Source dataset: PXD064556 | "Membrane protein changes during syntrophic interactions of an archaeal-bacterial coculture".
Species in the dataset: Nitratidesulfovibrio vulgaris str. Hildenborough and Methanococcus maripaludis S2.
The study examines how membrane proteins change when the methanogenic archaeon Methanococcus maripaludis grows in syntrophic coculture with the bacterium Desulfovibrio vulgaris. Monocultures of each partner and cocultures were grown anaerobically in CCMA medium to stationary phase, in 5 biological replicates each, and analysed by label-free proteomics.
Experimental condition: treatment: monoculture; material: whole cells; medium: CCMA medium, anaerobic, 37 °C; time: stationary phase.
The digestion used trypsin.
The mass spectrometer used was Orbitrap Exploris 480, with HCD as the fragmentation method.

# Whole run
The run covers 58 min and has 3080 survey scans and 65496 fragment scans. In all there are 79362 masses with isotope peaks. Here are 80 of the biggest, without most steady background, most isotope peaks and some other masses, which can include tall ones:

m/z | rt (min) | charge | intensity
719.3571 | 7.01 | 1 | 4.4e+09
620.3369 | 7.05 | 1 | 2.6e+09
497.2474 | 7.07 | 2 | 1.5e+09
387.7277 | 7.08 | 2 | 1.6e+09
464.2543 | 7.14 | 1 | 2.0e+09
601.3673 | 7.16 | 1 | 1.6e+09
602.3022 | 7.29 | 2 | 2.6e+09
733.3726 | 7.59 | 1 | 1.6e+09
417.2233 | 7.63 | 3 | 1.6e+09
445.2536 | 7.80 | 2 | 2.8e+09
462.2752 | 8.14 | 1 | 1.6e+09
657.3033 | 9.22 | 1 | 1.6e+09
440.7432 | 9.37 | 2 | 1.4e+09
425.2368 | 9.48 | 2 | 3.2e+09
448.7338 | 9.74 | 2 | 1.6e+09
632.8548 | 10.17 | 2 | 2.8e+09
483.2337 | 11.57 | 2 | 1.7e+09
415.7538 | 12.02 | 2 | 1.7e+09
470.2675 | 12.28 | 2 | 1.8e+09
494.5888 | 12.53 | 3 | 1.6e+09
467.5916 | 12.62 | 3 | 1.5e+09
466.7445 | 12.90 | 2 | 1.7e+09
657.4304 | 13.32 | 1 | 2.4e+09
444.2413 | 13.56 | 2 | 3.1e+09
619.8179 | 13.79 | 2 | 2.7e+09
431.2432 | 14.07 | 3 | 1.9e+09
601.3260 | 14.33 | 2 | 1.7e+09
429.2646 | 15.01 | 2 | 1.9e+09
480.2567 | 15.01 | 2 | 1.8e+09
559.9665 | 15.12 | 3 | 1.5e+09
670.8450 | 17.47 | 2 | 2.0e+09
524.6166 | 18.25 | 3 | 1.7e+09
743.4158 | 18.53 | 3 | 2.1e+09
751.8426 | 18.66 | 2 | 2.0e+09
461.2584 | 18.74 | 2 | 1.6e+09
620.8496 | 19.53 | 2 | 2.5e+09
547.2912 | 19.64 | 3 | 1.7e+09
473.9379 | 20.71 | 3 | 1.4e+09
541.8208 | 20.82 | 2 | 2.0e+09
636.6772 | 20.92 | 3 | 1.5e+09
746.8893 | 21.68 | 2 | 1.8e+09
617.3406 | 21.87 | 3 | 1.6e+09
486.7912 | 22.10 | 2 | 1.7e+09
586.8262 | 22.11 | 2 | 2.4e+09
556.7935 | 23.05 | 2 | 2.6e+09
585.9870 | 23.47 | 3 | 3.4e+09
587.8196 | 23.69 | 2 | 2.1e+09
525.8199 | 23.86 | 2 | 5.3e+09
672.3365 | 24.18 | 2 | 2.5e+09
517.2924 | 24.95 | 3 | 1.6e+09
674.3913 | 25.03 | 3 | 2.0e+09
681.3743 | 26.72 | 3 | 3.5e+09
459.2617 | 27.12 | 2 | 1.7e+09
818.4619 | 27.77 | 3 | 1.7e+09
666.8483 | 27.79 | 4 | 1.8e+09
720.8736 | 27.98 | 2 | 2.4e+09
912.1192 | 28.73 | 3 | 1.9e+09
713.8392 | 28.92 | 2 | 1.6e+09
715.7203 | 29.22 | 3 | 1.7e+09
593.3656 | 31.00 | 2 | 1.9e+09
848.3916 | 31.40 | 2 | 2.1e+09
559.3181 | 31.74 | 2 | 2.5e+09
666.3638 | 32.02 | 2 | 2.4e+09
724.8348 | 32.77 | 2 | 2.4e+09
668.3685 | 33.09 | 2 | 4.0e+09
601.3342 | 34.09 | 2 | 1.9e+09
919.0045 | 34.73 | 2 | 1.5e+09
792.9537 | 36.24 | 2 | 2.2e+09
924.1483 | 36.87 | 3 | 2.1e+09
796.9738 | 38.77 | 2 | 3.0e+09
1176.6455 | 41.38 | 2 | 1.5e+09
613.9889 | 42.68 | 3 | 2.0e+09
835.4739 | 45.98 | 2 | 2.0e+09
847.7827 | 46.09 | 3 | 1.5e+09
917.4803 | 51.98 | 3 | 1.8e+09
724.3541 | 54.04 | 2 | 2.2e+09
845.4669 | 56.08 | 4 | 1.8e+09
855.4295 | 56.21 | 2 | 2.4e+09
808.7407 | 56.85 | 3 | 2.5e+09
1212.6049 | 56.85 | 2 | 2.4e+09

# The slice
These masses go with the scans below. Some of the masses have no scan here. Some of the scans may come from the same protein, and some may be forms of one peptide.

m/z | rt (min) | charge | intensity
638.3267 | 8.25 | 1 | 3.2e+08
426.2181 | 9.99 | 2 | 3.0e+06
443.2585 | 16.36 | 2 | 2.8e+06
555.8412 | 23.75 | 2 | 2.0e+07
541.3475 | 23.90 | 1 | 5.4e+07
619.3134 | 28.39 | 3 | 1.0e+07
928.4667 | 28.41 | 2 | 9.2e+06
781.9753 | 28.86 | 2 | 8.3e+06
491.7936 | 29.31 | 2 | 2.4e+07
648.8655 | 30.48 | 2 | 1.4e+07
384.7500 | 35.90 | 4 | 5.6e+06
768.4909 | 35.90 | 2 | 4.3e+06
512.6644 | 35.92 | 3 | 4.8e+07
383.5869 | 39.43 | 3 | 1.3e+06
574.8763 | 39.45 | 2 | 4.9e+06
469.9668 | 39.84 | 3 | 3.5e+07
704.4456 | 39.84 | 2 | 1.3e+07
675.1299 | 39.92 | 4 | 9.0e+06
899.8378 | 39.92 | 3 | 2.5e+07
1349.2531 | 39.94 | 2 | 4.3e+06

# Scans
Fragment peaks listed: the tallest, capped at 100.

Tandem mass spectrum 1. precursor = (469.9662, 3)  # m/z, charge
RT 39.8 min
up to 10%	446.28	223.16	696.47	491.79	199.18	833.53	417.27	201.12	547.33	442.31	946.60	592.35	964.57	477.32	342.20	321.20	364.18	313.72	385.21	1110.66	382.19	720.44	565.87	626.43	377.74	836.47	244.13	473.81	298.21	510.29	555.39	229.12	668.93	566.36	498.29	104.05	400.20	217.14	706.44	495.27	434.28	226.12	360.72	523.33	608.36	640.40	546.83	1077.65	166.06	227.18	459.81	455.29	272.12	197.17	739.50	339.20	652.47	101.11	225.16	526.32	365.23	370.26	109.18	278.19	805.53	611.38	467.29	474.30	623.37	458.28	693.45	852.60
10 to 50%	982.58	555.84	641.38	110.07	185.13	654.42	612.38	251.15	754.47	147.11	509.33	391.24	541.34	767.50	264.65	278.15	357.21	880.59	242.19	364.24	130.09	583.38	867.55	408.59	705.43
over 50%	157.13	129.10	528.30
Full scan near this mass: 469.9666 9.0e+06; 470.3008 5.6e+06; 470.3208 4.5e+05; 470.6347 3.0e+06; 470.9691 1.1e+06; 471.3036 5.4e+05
Ion assignments:
- 157.13: a2+
- 129.10: y1-H2O+
- 528.30: y4+
- 982.58: y8+
- 555.84: y9++
- 641.38: y5+
- 110.07: immonium H
- 185.13: b2+
- 654.42: b6+
- 612.38: y10++
- 251.15: internal IH
- 754.47: y6+
- 147.11: y1+
- 509.33: b9++
- 391.24: y3+
- 541.34: b5+
- 767.50: b7+
- 264.65: y4++
- 278.15: y2+
- 357.21: internal LKD
- 880.59: b8+
- 242.19: internal LK
- 364.24: internal LIH
- 130.09: y1-NH3+
- 867.55: y7+
- 408.59: y10+++
- 446.28: y11+++
- 223.16: internal IH-CO
- 491.79: y8++
- 199.18: internal IL-CO
- 201.12: internal DI-CO
- 547.33: y9-NH3++
- 964.57: y8-H2O+
- 477.32: internal ILIH
- 342.20: internal DIL
- 321.20: y5++
- 1110.66: y9+
- 382.19: internal HLM
- 565.87: b10++
- 626.43: a6+
- 377.74: y6++
- 244.13: internal KD
- 298.21: b3+
- 510.29: y4-H2O+
- 229.12: internal DI
- 668.93: y11++
- 104.05: immonium M
- 495.27: internal IHLM
- 434.28: y7++
- 523.33: b5-H2O+
- 546.83: y9-H2O++
- 227.18: internal IL
- 455.29: internal DILI
- 101.11: immonium K
- 852.60: a8+
Candidate peptides: {"AILKDILIHLMK": 0.99}
From: Acetolactate synthase (ilvB, Q6LZH8)

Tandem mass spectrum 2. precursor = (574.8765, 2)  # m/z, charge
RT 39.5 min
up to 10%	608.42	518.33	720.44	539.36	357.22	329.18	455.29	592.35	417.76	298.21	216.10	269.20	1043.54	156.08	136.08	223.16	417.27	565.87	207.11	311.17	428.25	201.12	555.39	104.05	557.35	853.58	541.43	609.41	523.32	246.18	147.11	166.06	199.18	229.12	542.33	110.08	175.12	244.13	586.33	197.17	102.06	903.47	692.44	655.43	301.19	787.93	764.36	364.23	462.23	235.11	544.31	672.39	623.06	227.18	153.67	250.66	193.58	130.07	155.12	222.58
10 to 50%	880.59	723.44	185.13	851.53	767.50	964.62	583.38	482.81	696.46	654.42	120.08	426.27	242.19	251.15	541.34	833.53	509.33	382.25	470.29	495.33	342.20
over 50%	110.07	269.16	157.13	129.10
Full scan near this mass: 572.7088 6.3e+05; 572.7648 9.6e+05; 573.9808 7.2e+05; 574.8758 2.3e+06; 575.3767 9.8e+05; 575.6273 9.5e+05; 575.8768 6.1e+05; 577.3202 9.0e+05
Against scan 1, this peptide measures about 259.14 Da lighter. Shared peaks include that scan's b2+, b3+, b5+, b6+, b7+, b8+ and b9++. Moved by the same mass: that scan's y4+ to 269.16 (y2+ here), y5+ to 382.25 (y3+ here), y6+ to 495.33 (y4+ here), y7+ to 608.42 (y5+ here), y8+ to 723.44 (y6+ here).
Ion assignments:
- 110.07: immonium H
- 269.16: y2+
- 157.13: a2+
- 880.59: b8+
- 723.44: y6+
- 185.13: b2+
- 851.53: y7+
- 767.50: b7+
- 964.62: y8+
- 482.81: y8++
- 654.42: b6+
- 426.27: y7++
- 242.19: internal LK
- 251.15: y2-H2O+
- 541.34: b5+
- 833.53: y7-H2O+
- 509.33: b9++
- 382.25: y3+
- 470.29: internal ILKD
- 495.33: y4+
- 342.20: internal DIL
- 608.42: y5+
- 539.36: y9++
- 357.22: internal LKD
- 455.29: internal DILI
- 417.76: y7-NH3++
- 298.21: b3+
- 417.27: y7-H2O++
- 565.87: precursor-H2O++
- 201.12: internal DI-CO
- 523.32: b5-H2O+
- 199.18: internal IL-CO
- 229.12: internal DI
- 244.13: internal KD
- 364.23: y3-H2O+
- 227.18: internal IL
Candidate peptides: {"AILKDILIHL": 0.99}
From: Acetolactate synthase (ilvB, Q6LZH8)

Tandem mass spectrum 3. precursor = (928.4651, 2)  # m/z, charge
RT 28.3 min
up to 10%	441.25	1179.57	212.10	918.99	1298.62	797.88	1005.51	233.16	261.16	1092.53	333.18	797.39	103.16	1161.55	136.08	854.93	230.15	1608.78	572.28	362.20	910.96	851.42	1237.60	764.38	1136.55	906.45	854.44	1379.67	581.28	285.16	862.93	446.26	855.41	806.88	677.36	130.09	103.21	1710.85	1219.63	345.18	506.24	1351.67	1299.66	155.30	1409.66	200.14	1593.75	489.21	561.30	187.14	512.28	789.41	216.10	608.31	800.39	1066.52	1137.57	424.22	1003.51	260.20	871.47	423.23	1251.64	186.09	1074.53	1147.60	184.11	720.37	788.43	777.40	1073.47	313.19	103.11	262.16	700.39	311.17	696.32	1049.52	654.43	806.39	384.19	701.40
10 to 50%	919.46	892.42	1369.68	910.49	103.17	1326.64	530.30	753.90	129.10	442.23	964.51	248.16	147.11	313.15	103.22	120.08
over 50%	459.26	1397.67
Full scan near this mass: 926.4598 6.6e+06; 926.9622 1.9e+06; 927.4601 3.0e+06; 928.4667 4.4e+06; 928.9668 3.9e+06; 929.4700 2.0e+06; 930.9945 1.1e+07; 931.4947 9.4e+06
Ion assignments:
- 459.26: y4+
- 1397.67: b13+
- 919.46: precursor-H2O++
- 892.42: b8+
- 1369.68: a13+
- 1326.64: b12+
- 530.30: y5+
- 753.90: y14++
- 129.10: y1-H2O+
- 442.23: y4-NH3+
- 964.51: y9+
- 248.16: y2+
- 147.11: y1+
- 313.15: internal PNT
- 120.08: immonium F
- 441.25: y4-H2O+
- 1179.57: b11+
- 212.10: internal PN
- 1005.51: b9+
- 1092.53: b10+
- 1161.55: b11-H2O+
- 854.93: y16++
- 230.15: y2-H2O+
- 1608.78: b15+
- 362.20: y3+
- 851.42: y8+
- 1237.60: y12+
- 764.38: y7+
- 1136.55: y11+
- 1379.67: b13-H2O+
- 581.28: b11-H2O++
- 855.41: b16++
- 677.36: y6+
- 130.09: y1-NH3+
- 345.18: y3-NH3+
- 506.24: b4+
- 489.21: b4-NH3+
- 512.28: y5-H2O+
- 216.10: internal NT
- 1074.53: b10-H2O+
- 184.11: internal PN-CO
- 720.37: b6+
- 777.40: b7+
- 384.19: internal APNT
Candidate peptides: {"FSDRITGDLSSFAPNTK": 0.99}
From: Acetolactate synthase (ilvB, Q6LZH8)

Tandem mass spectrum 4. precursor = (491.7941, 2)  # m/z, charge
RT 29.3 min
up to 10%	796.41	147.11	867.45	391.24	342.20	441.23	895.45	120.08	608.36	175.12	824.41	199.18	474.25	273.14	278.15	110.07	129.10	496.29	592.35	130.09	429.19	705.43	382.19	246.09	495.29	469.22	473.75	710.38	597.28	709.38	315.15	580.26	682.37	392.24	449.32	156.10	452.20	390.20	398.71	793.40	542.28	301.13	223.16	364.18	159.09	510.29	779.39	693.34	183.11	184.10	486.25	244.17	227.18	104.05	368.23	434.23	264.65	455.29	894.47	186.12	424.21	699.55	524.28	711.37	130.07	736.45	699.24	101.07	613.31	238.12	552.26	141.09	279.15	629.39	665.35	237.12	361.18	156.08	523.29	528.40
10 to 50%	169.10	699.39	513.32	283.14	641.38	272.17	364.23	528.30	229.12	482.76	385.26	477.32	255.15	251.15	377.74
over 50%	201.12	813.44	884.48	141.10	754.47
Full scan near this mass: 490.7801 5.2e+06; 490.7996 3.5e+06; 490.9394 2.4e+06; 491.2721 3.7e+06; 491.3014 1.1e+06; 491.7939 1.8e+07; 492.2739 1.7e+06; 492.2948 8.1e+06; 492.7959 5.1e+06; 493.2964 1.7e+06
Compared with scan 1, the neutral mass is about 425.30 Da lighter. Shared peaks include that scan's y1+, y2+, y3+, y4+, y4++, y5+, y6+ and y6++. Moved by the same mass: scan 1's b6+ to 229.12 (b2+ here), b7+ to 342.20 (b3+ here), b8+ to 455.29 (b4+ here).
Ion assignments:
- 201.12: a2+
- 754.47: y6+
- 641.38: y5+
- 364.23: internal LIH
- 528.30: y4+
- 229.12: b2+
- 477.32: internal ILIH
- 377.74: y6++
- 147.11: y1+
- 391.24: y3+
- 342.20: b3+
- 278.15: y2+
- 110.07: immonium H
- 129.10: y1-H2O+
- 592.35: b5+
- 130.09: y1-NH3+
- 705.43: b6+
- 382.19: internal HLM
- 510.29: y4-H2O+
- 104.05: immonium M
- 264.65: y4++
- 455.29: b4+
Candidate peptides: {"DILIHLMK": 0.99}
From: Acetolactate synthase (ilvB, Q6LZH8)

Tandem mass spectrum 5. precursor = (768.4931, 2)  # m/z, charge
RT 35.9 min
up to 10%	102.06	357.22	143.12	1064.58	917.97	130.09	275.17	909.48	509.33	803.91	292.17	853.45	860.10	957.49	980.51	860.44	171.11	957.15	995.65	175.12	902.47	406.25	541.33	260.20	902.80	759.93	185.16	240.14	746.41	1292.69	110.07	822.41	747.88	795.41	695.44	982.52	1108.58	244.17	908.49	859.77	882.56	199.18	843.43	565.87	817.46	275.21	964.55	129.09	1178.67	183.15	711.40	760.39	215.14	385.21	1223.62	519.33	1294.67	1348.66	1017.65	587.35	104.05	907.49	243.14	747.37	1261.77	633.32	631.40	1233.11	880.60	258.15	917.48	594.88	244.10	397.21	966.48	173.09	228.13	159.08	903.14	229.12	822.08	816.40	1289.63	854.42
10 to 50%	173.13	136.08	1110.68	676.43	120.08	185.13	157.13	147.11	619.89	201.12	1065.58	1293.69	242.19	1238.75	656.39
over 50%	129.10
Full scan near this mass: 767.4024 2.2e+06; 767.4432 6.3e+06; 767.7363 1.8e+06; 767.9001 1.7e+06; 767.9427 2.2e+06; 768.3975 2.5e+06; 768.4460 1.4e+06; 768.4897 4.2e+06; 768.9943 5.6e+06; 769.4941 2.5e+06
Compared with scan 1, the neutral mass is about 128.09 Da heavier. The peaks in common include that scan's b2+, b5+, b8+, b9++, b10++ and y1+. Shifted by that mass: scan 1's y2+ to 406.25 (y3+ here), y3+ to 519.33 (y4+ here), y4+ to 656.39 (y5+ here), y6+ to 882.56 (y7+ here), y7+ to 995.65 (y8+ here).
Ion assignments:
- 129.10: y1-H2O+
- 1110.68: y9+
- 676.43: y11++
- 185.13: b2+
- 157.13: a2+
- 147.11: y1+
- 619.89: y10++
- 1238.75: y10+
- 656.39: y5+
- 357.22: internal LKD
- 130.09: y1-NH3+
- 509.33: b9++
- 995.65: y8+
- 406.25: y3+
- 541.33: b5+
- 110.07: immonium H
- 695.44: b12++
- 882.56: y7+
- 565.87: b10++
- 275.21: y2+
- 519.33: y4+
- 1017.65: b9+
- 104.05: immonium M
- 1261.77: b11+
- 631.40: b11++
- 880.60: b8+
Candidate peptides: {"AILKDILIHLMKK": 0.99}
From: Acetolactate synthase (ilvB, Q6LZH8)

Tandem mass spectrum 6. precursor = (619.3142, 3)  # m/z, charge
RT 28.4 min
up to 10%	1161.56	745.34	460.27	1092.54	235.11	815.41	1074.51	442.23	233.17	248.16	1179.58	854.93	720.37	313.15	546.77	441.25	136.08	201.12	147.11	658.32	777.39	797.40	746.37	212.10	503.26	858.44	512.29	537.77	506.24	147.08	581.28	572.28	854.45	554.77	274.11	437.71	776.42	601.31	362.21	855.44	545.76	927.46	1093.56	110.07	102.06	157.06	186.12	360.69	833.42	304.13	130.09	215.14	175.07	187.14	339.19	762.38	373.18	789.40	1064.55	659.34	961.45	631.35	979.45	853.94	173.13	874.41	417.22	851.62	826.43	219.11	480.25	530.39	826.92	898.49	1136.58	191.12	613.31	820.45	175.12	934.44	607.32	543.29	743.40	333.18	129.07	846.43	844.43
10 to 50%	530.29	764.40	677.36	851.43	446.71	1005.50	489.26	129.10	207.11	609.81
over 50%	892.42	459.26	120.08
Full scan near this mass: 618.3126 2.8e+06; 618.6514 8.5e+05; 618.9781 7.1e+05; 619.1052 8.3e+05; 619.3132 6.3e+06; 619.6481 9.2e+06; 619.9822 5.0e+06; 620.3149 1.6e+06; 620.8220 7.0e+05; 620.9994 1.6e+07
The same neutral mass as scan 3, at another charge and at about the same time. Recurring here: that scan's y2+, y3+, y4+, y5+, y6+, y7+, y8+ and y16++.
Ion assignments:
- 892.42: b8+
- 459.26: y4+
- 120.08: immonium F
- 530.29: y5+
- 764.40: y7+
- 677.36: y6+
- 851.43: y8+
- 446.71: b8++
- 1005.50: b9+
- 129.10: y1-H2O+
- 207.11: a2+
- 1161.56: b11-H2O+
- 1092.54: b10+
- 235.11: b2+
- 442.23: y4-NH3+
- 248.16: y2+
- 854.93: y16++
- 720.37: b6+
- 313.15: internal PNT
- 546.77: b10++
- 441.25: y4-H2O+
- 201.12: internal LS
- 147.11: y1+
- 777.39: b7+
- 212.10: internal PN
- 503.26: b9++
- 512.29: y5-H2O+
- 537.77: b10-H2O++
- 506.24: b4+
- 147.08: internal SS-CO
- 581.28: b11-H2O++
- 274.11: internal TGD
- 437.71: b8-H2O++
- 601.31: b5-H2O+
- 362.21: y3+
- 157.06: internal SS-H2O
- 360.69: b6++
- 833.42: y8-H2O+
- 130.09: y1-NH3+
- 215.14: internal IT
- 175.07: internal SS
- 187.14: internal IT-CO
- 339.19: y6++
- 173.13: internal LS-CO
- 874.41: b8-H2O+
- 417.22: y8-H2O++
- 219.11: internal FA
- 191.12: internal FA-CO
- 613.31: precursor-H2O+++
Candidate peptides: {"FSDRITGDLSSFAPNTK": 0.99}
From: Acetolactate synthase (ilvB, Q6LZH8)

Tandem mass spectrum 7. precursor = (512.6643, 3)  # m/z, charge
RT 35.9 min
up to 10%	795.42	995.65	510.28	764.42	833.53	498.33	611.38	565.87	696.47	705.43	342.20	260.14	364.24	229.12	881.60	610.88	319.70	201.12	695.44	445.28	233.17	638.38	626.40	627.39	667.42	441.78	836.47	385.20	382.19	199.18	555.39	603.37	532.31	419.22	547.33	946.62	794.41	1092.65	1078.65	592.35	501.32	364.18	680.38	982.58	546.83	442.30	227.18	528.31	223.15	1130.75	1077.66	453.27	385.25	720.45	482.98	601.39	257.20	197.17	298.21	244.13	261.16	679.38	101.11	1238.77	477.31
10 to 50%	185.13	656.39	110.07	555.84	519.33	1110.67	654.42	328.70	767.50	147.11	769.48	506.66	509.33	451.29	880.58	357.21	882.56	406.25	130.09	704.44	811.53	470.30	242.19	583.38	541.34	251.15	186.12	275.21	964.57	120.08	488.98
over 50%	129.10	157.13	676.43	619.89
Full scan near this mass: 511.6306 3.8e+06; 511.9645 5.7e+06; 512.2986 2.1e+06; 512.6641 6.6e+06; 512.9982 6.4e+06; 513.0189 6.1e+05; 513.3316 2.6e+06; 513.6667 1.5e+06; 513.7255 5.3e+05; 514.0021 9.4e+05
Same neutral mass as scan 5, in a different charge state and at about the same time. Recurring here: scan 5's y4+, y5+, y7+, y8+, y9+, y10+, y10++ and y11++.
Ion assignments:
- 129.10: y1-H2O+
- 157.13: a2+
- 676.43: y11++
- 619.89: y10++
- 185.13: b2+
- 656.39: y5+
- 110.07: immonium H
- 555.84: y9++
- 519.33: y4+
- 1110.67: y9+
- 654.42: b6+
- 328.70: y5++
- 767.50: b7+
- 147.11: y1+
- 769.48: y6+
- 506.66: precursor-H2O+++
- 509.33: b9++
- 451.29: y11+++
- 880.58: b8+
- 357.21: internal LKD
- 882.56: y7+
- 406.25: y3+
- 130.09: y1-NH3+
- 470.30: internal ILKD
- 242.19: internal LK
- 541.34: b5+
- 251.15: internal IH
- 275.21: y2+
- 488.98: y12+++
- 995.65: y8+
- 510.28: internal HLMK
- 498.33: y8++
- 611.38: y10-NH3++
- 565.87: b10++
- 342.20: internal DIL
- 260.14: internal MK
- 364.24: internal LIH
- 229.12: internal DI
- 610.88: y10-H2O++
- 201.12: internal DI-CO
- 695.44: b12++
- 667.42: y11-H2O++
- 441.78: y7++
- 382.19: internal HLM
- 199.18: internal IL-CO
- 547.33: y9-H2O++ isotope
- 1092.65: y9-H2O+
- 546.83: y9-H2O++
- 227.18: internal IL
- 223.15: internal IH-CO
- 257.20: y2-H2O+
- 298.21: b3+
- 244.13: internal KD
- 101.11: immonium K
- 1238.77: y10+
Candidate peptides: {"AILKDILIHLMKK": 0.99}
From: Acetolactate synthase (ilvB, Q6LZH8)

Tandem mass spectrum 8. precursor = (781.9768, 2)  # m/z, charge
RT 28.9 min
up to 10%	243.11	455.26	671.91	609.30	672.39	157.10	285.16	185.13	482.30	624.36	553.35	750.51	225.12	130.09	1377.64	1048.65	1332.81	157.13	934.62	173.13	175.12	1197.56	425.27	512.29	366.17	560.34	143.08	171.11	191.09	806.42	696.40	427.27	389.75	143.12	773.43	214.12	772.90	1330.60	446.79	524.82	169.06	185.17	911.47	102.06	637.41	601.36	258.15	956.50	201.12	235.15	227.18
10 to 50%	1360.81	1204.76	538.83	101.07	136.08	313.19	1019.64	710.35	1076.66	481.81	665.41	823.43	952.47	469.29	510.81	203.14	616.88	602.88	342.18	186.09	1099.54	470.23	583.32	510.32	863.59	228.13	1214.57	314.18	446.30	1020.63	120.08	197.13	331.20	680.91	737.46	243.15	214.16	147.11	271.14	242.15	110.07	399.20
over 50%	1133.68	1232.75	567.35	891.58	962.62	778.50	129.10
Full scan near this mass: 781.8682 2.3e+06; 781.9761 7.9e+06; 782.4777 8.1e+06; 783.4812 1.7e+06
Ion assignments:
- 1133.68: b12+
- 1232.75: b13+
- 567.35: b12++
- 891.58: b8+
- 962.62: b9+
- 778.50: b7+
- 129.10: internal GV-CO
- 1360.81: b14+
- 1204.76: a13+
- 538.83: b11++
- 101.07: immonium Q
- 313.19: b3+
- 1019.64: b10+
- 1076.66: b11+
- 481.81: b9++
- 665.41: b6+
- 469.29: b4+
- 203.14: y2+
- 616.88: b13++
- 342.18: internal GGVQ
- 186.09: internal AGG
- 510.32: b10++
- 228.13: internal VQ
- 446.30: b8++
- 197.13: internal PV
- 331.20: y3+
- 680.91: b14++
- 737.46: b15++
- 214.16: internal QI-CO
- 271.14: internal GGGV
- 242.15: internal QI
- 243.11: internal AGGG
- 671.91: b14-H2O++
- 672.39: b14-NH3++
- 157.10: internal GV
- 285.16: internal GVQ
- 185.13: b2+
- 1332.81: a14+
- 157.13: a2+
- 934.62: a9+
- 214.12: internal GGV
- 227.18: internal II
Candidate peptides: {"IAQRPVIIAGGGVQIA": 0.99}
From: Acetolactate synthase (ilvB, Q6LZH8)

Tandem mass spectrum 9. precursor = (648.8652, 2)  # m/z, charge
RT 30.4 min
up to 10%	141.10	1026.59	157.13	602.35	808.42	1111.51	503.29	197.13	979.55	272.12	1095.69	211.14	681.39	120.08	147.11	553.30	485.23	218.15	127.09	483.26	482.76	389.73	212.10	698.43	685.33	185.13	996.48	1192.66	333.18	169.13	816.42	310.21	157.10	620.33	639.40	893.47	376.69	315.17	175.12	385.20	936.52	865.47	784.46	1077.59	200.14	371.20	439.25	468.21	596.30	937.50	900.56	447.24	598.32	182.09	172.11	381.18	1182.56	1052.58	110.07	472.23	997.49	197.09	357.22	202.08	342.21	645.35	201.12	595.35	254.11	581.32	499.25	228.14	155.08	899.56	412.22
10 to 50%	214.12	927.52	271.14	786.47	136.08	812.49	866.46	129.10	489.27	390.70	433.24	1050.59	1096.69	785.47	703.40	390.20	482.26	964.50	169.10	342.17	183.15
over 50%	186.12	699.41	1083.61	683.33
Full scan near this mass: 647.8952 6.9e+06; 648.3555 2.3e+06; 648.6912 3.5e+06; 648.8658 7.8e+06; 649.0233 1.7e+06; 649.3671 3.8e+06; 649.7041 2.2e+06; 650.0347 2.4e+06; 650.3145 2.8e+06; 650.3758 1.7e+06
Ion assignments:
- 186.12: a2+
- 699.41: y7+
- 1083.61: y11+
- 214.12: b2+
- 927.52: y9+
- 271.14: b3+
- 812.49: y8+
- 129.10: y1-H2O+
- 489.27: y5+
- 390.20: y4+
- 482.26: internal PIVGD
- 183.15: internal IP-CO
- 1026.59: y10+
- 602.35: y6+
- 272.12: internal GVD
- 211.14: internal IP
- 681.39: y7-H2O+
- 147.11: y1+
- 553.30: internal PIVGDA
- 485.23: b5+
- 218.15: y2+
- 333.18: y3+
- 310.21: internal PIV
- 157.10: internal VG
- 315.17: y3-H2O+
- 200.14: y2-H2O+
- 371.20: internal VGVD
- 468.21: b5-NH3+
- 598.32: b6+
- 197.09: b2-NH3+
- 201.12: y2-NH3+
- 254.11: b3-NH3+
Candidate peptides: {"NVGVDIPIVGDAK": 0.99}
From: Acetolactate synthase (ilvB, Q6LZH8)
Probable co-eluting peptide: SPMRPNPIALYTVNIEK (3+, m/z 648.36): b4+ 472.23, y4+ 503.29, b6+ 683.33, y6+ 703.40, y7+ 866.46, b8+ 893.47, b9+ 964.50, y8+ 979.55, y9+ 1050.59, b10+ 1077.59

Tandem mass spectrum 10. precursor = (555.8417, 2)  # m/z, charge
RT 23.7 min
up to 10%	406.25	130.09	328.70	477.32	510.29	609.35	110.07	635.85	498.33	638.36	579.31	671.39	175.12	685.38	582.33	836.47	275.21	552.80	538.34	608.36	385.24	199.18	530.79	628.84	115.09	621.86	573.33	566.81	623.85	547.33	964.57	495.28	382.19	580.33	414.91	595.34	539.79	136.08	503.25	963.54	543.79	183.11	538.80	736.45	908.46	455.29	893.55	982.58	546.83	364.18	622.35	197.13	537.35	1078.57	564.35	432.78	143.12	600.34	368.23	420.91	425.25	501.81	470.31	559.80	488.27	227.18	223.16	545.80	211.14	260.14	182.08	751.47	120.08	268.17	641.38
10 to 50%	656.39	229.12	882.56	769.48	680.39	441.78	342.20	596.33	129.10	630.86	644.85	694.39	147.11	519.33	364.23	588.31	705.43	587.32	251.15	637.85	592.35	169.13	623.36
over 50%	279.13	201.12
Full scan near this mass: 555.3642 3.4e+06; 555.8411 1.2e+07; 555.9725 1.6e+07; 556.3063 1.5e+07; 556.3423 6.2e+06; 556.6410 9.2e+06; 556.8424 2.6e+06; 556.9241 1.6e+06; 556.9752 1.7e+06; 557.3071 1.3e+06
Against scan 4, this peptide measures about 128.10 Da heavier. Shared peaks include that scan's b2+, b3+, b4+, b5+, b6+ and y1+. Shifted by that mass, divided by the ion's charge: that scan's y2+ to 406.25 (y3+ here), y3+ to 519.33 (y4+ here), y4+ to 656.39 (y5+ here), y4++ to 328.70 (y5++ here), y5+ to 769.48 (y6+ here).
Ion assignments:
- 201.12: a2+
- 656.39: y5+
- 229.12: b2+
- 882.56: y7+
- 769.48: y6+
- 441.78: y7++
- 342.20: b3+
- 129.10: y1-H2O+
- 147.11: y1+
- 519.33: y4+
- 364.23: internal LIH
- 705.43: b6+
- 251.15: internal IH
- 592.35: b5+
- 406.25: y3+
- 130.09: y1-NH3+
- 328.70: y5++
- 477.32: internal ILIH
- 510.29: internal HLMK
- 110.07: immonium H
- 498.33: y8++
- 836.47: b7+
- 275.21: y2+
- 385.24: y6++
- 199.18: internal IL-CO
- 964.57: b8+
- 382.19: internal HLM
- 455.29: b4+
- 546.83: precursor-H2O++
- 564.35: a5+
- 227.18: internal IL
- 223.16: internal IH-CO
- 260.14: internal MK
Candidate peptides: {"DILIHLMKK": 0.99}
From: Acetolactate synthase (ilvB, Q6LZH8)

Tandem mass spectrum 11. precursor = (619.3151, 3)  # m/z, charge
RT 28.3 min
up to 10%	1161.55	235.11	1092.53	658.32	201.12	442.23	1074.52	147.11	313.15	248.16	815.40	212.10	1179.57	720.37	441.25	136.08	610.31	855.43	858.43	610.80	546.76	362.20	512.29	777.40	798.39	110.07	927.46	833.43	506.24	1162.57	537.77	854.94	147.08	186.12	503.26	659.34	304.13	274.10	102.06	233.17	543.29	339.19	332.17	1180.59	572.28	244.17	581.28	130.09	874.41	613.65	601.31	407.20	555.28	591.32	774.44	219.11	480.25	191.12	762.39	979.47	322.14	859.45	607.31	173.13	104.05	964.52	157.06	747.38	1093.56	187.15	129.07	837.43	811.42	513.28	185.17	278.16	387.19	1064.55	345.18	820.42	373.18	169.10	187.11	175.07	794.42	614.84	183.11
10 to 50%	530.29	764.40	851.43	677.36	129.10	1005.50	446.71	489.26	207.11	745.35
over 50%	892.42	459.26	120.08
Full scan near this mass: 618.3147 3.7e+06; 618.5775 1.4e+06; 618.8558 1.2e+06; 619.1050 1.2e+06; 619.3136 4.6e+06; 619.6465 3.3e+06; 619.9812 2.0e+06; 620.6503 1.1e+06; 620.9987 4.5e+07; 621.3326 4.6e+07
The same precursor as scan 6 and at about the same time. Shared peaks include scan 6's y3+, y4+, y5+, y6+, y6++, y7+, y8+ and y16++.
Ion assignments:
- 892.42: b8+
- 459.26: y4+
- 120.08: immonium F
- 530.29: y5+
- 764.40: y7+
- 851.43: y8+
- 677.36: y6+
- 129.10: y1-H2O+
- 1005.50: b9+
- 446.71: b8++
- 207.11: a2+
- 1161.55: b11-H2O+
- 235.11: b2+
- 1092.53: b10+
- 201.12: internal LS
- 442.23: y4-NH3+
- 1074.52: b10-H2O+
- 147.11: y1+
- 313.15: internal PNT
- 248.16: y2+
- 212.10: internal PN
- 1179.57: b11+
- 720.37: b6+
- 441.25: y4-H2O+
- 855.43: y16++ isotope
- 610.80: y12-NH3++
- 362.20: y3+
- 512.29: y5-H2O+
- 506.24: b4+
- 537.77: b10-H2O++
- 854.94: y16++
- 147.08: internal SS-CO
- 503.26: b9++
- 274.10: internal TGD
- 339.19: y6++
- 581.28: b11-H2O++
- 130.09: y1-NH3+
- 874.41: b8-H2O+
- 601.31: b5-H2O+
- 219.11: internal FA
- 191.12: internal FA-CO
- 322.14: a3+
- 173.13: internal LS-CO
- 157.06: internal SS-H2O
- 811.42: y15++
- 387.19: internal ITGD
- 1064.55: a10+
- 345.18: y3-NH3+
- 373.18: internal GDLS
- 169.10: internal AP
- 175.07: internal SS
- 183.11: internal LS-H2O
Candidate peptides: {"FSDRITGDLSSFAPNTK": 0.99}
From: Acetolactate synthase (ilvB, Q6LZH8)

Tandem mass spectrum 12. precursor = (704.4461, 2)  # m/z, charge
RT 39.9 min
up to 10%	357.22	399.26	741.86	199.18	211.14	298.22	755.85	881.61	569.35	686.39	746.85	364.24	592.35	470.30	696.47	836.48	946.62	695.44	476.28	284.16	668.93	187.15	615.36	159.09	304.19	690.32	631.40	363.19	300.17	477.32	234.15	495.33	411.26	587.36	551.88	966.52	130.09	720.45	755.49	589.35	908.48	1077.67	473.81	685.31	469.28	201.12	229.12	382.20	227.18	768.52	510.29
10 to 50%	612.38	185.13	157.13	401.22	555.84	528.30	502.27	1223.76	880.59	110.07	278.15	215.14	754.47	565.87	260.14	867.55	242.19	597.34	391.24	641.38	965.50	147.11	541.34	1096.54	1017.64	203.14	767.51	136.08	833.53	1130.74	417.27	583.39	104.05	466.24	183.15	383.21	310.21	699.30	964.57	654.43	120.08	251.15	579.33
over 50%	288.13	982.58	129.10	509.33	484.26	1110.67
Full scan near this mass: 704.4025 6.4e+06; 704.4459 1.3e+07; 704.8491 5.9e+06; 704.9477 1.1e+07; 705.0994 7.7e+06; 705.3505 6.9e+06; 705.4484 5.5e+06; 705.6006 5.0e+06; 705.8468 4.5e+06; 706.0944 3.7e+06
The same neutral mass as scan 1, in a different charge state and at about the same time. The peaks in common include that scan's y5+, y6+, y7+, y8+, y9+, y9++, y10++ and y11++.
Ion assignments:
- 982.58: y8+
- 129.10: y1-H2O+
- 509.33: b9++
- 1110.67: y9+
- 612.38: y10++
- 185.13: b2+
- 157.13: a2+
- 555.84: y9++
- 528.30: y4+
- 1223.76: y10+
- 880.59: b8+
- 110.07: immonium H
- 278.15: y2+
- 754.47: y6+
- 565.87: b10++
- 867.55: y7+
- 242.19: internal LK
- 391.24: y3+
- 641.38: y5+
- 147.11: y1+
- 541.34: b5+
- 1017.64: b9+
- 767.51: b7+
- 1130.74: b10+
- 104.05: immonium M
- 964.57: y8-H2O+
- 654.43: b6+
- 251.15: internal IH
- 357.22: internal LKD
- 199.18: internal IL-CO
- 298.22: b3+
- 470.30: internal ILKD
- 695.44: precursor-H2O++
- 668.93: y11++
- 130.09: y1-NH3+
- 201.12: internal DI-CO
- 229.12: internal DI
- 227.18: internal IL
- 510.29: y4-H2O+
Candidate peptides: {"AILKDILIHLMK": 0.99}
From: Acetolactate synthase (ilvB, Q6LZH8)

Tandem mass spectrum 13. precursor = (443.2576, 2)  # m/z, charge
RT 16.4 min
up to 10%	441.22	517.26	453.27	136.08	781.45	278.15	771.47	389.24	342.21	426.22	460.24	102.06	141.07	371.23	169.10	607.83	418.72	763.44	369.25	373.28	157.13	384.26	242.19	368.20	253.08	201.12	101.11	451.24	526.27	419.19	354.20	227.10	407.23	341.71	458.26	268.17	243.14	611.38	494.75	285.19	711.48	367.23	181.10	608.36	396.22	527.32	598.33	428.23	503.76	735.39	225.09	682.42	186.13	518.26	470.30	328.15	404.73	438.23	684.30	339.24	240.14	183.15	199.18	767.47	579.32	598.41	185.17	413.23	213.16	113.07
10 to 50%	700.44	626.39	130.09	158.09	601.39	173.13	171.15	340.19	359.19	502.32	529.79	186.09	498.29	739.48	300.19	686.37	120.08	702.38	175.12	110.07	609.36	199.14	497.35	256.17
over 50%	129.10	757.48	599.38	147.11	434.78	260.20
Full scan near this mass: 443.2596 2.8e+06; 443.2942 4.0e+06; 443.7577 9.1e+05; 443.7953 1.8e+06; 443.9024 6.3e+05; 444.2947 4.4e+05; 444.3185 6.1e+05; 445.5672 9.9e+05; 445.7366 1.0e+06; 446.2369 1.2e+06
Ion assignments:
- 129.10: y1-H2O+
- 599.38: y5+
- 147.11: y1+
- 260.20: y2+
- 130.09: y1-NH3+
- 158.09: a2+
- 340.19: internal PEL
- 502.32: y4+
- 186.09: b2+
- 300.19: y5++
- 453.27: internal PELI
- 771.47: y7+
- 342.21: y6-NH3++
- 102.06: immonium E
- 373.28: y3+
- 242.19: y2-H2O+
- 101.11: immonium K
- 341.71: y6-H2O++
- 682.42: y6-H2O+
- 328.15: internal TPE
Candidate peptides: {"NATPELIK": 0.99}
From: Acetolactate synthase (ilvB, Q6LZH8)

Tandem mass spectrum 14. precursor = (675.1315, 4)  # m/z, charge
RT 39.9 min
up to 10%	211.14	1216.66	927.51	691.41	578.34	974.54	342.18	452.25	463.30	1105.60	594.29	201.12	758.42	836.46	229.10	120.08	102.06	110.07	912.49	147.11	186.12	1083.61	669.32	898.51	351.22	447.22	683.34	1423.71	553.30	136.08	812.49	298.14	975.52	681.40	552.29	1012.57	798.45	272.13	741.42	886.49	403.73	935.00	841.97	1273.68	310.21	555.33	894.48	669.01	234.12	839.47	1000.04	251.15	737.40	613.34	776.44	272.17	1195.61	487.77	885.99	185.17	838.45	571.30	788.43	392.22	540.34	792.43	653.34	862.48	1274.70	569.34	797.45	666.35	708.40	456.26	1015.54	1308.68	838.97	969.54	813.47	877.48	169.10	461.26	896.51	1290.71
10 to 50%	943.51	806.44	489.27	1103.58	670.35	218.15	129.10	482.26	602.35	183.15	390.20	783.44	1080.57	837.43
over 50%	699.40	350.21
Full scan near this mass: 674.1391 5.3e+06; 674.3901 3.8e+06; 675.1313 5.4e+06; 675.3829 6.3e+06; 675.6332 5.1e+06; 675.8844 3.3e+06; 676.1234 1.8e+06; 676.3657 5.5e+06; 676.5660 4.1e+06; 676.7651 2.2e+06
Against scan 9, this peptide measures about 1400.78 Da heavier. Recurring here: that scan's y2+, y4+, y5+, y6+, y7+, y8+, y9+ and y11+.
Ion assignments:
- 699.40: y7+
- 350.21: y7++
- 943.51: b18++
- 806.44: b7+
- 489.27: y5+
- 1103.58: b10+
- 218.15: y2+
- 129.10: y1-H2O+
- 482.26: internal PIVGD
- 602.35: y6+
- 183.15: internal IP-CO
- 390.20: y4+
- 783.44: y23+++
- 211.14: internal IP
- 1216.66: b11+
- 927.51: y9+
- 691.41: b6+
- 578.34: b5+
- 974.54: b9+
- 452.25: b8++
- 463.30: b4+
- 201.12: y2-NH3+
- 758.42: b14++
- 836.46: b16++
- 102.06: immonium E
- 110.07: immonium H
- 147.11: y1+
- 186.12: internal GK
- 1083.61: y11+
- 553.30: internal PIVGDA
- 812.49: y8+
- 298.14: internal PAE
- 681.40: y7-H2O+
- 552.29: b10++
- 272.13: internal GVD
- 741.42: y15++
- 886.49: b17++ isotope
- 403.73: b7++
- 935.00: b18-NH3++
- 1273.68: b12+
- 310.21: internal PIV
- 1000.04: b19++
- 251.15: internal IH
- 487.77: b9++
- 885.99: b17++
- 185.17: a2+
- 788.43: b7-H2O+
- 862.48: y17++
- 877.48: b17-NH3++
- 169.10: internal PA
- 1290.71: y25-H2O++
Candidate peptides: {"VIHIDIDPAEIGKNVGVDIPIVGDAK": 0.99}
From: Acetolactate synthase (ilvB, Q6LZH8)

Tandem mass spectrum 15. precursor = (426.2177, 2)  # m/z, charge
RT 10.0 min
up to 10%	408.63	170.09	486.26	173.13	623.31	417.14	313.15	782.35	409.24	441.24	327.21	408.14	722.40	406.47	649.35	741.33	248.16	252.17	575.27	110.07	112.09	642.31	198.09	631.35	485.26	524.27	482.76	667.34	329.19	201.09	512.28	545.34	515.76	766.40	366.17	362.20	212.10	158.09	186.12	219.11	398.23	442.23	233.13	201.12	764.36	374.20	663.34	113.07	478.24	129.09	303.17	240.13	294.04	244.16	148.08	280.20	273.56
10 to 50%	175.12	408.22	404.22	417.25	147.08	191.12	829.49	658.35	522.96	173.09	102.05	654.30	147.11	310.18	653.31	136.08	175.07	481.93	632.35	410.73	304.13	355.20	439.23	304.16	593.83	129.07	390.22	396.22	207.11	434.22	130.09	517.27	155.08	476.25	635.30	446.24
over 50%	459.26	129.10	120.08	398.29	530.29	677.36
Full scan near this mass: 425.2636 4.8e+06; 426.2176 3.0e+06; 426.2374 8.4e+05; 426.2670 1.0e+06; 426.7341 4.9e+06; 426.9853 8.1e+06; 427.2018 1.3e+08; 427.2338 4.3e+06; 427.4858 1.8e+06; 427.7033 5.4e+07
Relative to scan 3, the neutral mass is about 1004.49 Da lighter. The peaks in common include that scan's y1+, y2+, y3+, y4+, y5+ and y6+. Shifted by that mass: that scan's b11+ to 175.07 (b2+ here).
Ion assignments:
- 459.26: y4+
- 129.10: y1-H2O+
- 120.08: immonium F
- 530.29: y5+
- 677.36: y6+
- 147.08: a2+
- 147.11: y1+
- 175.07: b2+
- 304.13: b3-H2O+
- 130.09: y1-NH3+
- 313.15: internal PNT
- 441.24: y4-H2O+
- 248.16: y2+
- 512.28: y5-H2O+
- 362.20: y3+
- 442.23: y4-NH3+
Candidate peptides: {"SSFAPNTK": 0.99}
From: Acetolactate synthase (ilvB, Q6LZH8)

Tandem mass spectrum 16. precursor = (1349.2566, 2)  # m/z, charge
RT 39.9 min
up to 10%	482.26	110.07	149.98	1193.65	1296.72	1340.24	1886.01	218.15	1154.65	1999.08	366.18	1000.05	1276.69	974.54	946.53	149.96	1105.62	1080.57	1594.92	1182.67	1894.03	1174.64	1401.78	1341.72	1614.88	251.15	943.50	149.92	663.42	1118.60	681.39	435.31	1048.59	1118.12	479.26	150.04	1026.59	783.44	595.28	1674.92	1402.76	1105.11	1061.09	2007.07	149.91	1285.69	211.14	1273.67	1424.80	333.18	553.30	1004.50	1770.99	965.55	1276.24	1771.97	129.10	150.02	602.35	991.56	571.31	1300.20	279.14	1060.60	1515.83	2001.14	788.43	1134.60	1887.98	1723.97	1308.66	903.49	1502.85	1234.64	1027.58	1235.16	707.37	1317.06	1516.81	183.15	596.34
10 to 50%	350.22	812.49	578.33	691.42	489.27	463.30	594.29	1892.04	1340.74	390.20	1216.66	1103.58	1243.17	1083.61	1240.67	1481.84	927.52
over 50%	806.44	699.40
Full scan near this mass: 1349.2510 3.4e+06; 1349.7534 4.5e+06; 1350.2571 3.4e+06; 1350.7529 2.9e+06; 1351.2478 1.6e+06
The same neutral mass as scan 14, at another charge and at about the same time. The peaks in common include scan 14's y2+, y4+, y5+, y6+, y7+, y8+, y9+ and y11+.
Ion assignments:
- 806.44: b7+
- 699.40: y7+
- 350.22: b3+
- 812.49: y8+
- 578.33: b5+
- 691.42: b6+
- 489.27: y5+
- 463.30: b4+
- 1892.04: y19+
- 1340.74: precursor-NH3++
- 390.20: y4+
- 1216.66: b11+
- 1103.58: b10+
- 1243.17: y24++
- 1083.61: y11+
- 1240.67: b24++
- 1481.84: y15+
- 927.52: y9+
- 482.26: internal PIVGD
- 110.07: immonium H
- 1296.72: y13+
- 1340.24: precursor-H2O++
- 1886.01: b18+
- 218.15: y2+
- 1154.65: b22++
- 1999.08: b19+
- 366.18: internal HID
- 1000.05: b19++
- 974.54: b9+
- 946.53: y19++
- 1105.62: b21++ isotope
- 1594.92: y16+
- 1182.67: y12+
- 1174.64: y23++
- 1401.78: b13+
- 1614.88: b15+
- 251.15: internal IH
- 943.50: b18++
- 663.42: a6+
- 681.39: y7-H2O+
- 435.31: a4+
- 1048.59: b20++
- 1118.12: y22++
- 479.26: internal IHID
- 1026.59: y10+
- 1105.11: b21++
- 2007.07: y20+
- 211.14: internal IP
- 1273.67: b12+
- 1424.80: y14+
- 333.18: y3+
- 553.30: internal PIVGDA
- 1770.99: b17+
- 129.10: y1-H2O+
- 602.35: y6+
- 1060.60: y21++
- 1515.83: b14+
- 788.43: b7-H2O+
- 1723.97: y17+
- 903.49: b8+
- 183.15: internal IP-CO
- 596.34: internal PAEIGK
Candidate peptides: {"VIHIDIDPAEIGKNVGVDIPIVGDAK": 0.99}
From: Acetolactate synthase (ilvB, Q6LZH8)

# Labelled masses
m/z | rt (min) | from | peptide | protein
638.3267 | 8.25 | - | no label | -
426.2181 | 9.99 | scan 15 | SSFAPNTK | ilvB
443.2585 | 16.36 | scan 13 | NATPELIK | ilvB
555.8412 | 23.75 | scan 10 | DILIHLMKK | ilvB
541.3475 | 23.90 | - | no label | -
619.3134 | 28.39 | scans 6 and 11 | FSDRITGDLSSFAPNTK | ilvB
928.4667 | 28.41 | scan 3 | FSDRITGDLSSFAPNTK | ilvB
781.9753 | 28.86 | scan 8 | IAQRPVIIAGGGVQIA | ilvB
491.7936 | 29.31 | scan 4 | DILIHLMK | ilvB
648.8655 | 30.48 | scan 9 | NVGVDIPIVGDAK | ilvB
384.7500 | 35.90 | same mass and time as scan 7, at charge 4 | AILKDILIHLMKK | ilvB
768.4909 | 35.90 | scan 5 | AILKDILIHLMKK | ilvB
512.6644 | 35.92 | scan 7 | AILKDILIHLMKK | ilvB
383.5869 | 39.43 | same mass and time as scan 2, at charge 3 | AILKDILIHL | ilvB
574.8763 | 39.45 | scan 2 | AILKDILIHL | ilvB
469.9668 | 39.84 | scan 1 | AILKDILIHLMK | ilvB
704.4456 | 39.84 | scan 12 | AILKDILIHLMK | ilvB
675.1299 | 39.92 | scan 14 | VIHIDIDPAEIGKNVGVDIPIVGDAK | ilvB
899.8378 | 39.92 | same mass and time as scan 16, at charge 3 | VIHIDIDPAEIGKNVGVDIPIVGDAK | ilvB
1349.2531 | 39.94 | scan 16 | VIHIDIDPAEIGKNVGVDIPIVGDAK | ilvB

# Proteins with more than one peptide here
- Scans 1, 2, 3, 4, 5, 6, 7, 8, 9, 10, 11, 12, 13, 14, 15 and 16: 11 peptides of Acetolactate synthase (ilvB, Q6LZH8). These scans cover residues 202-225 and 280-335 of its 587 residues.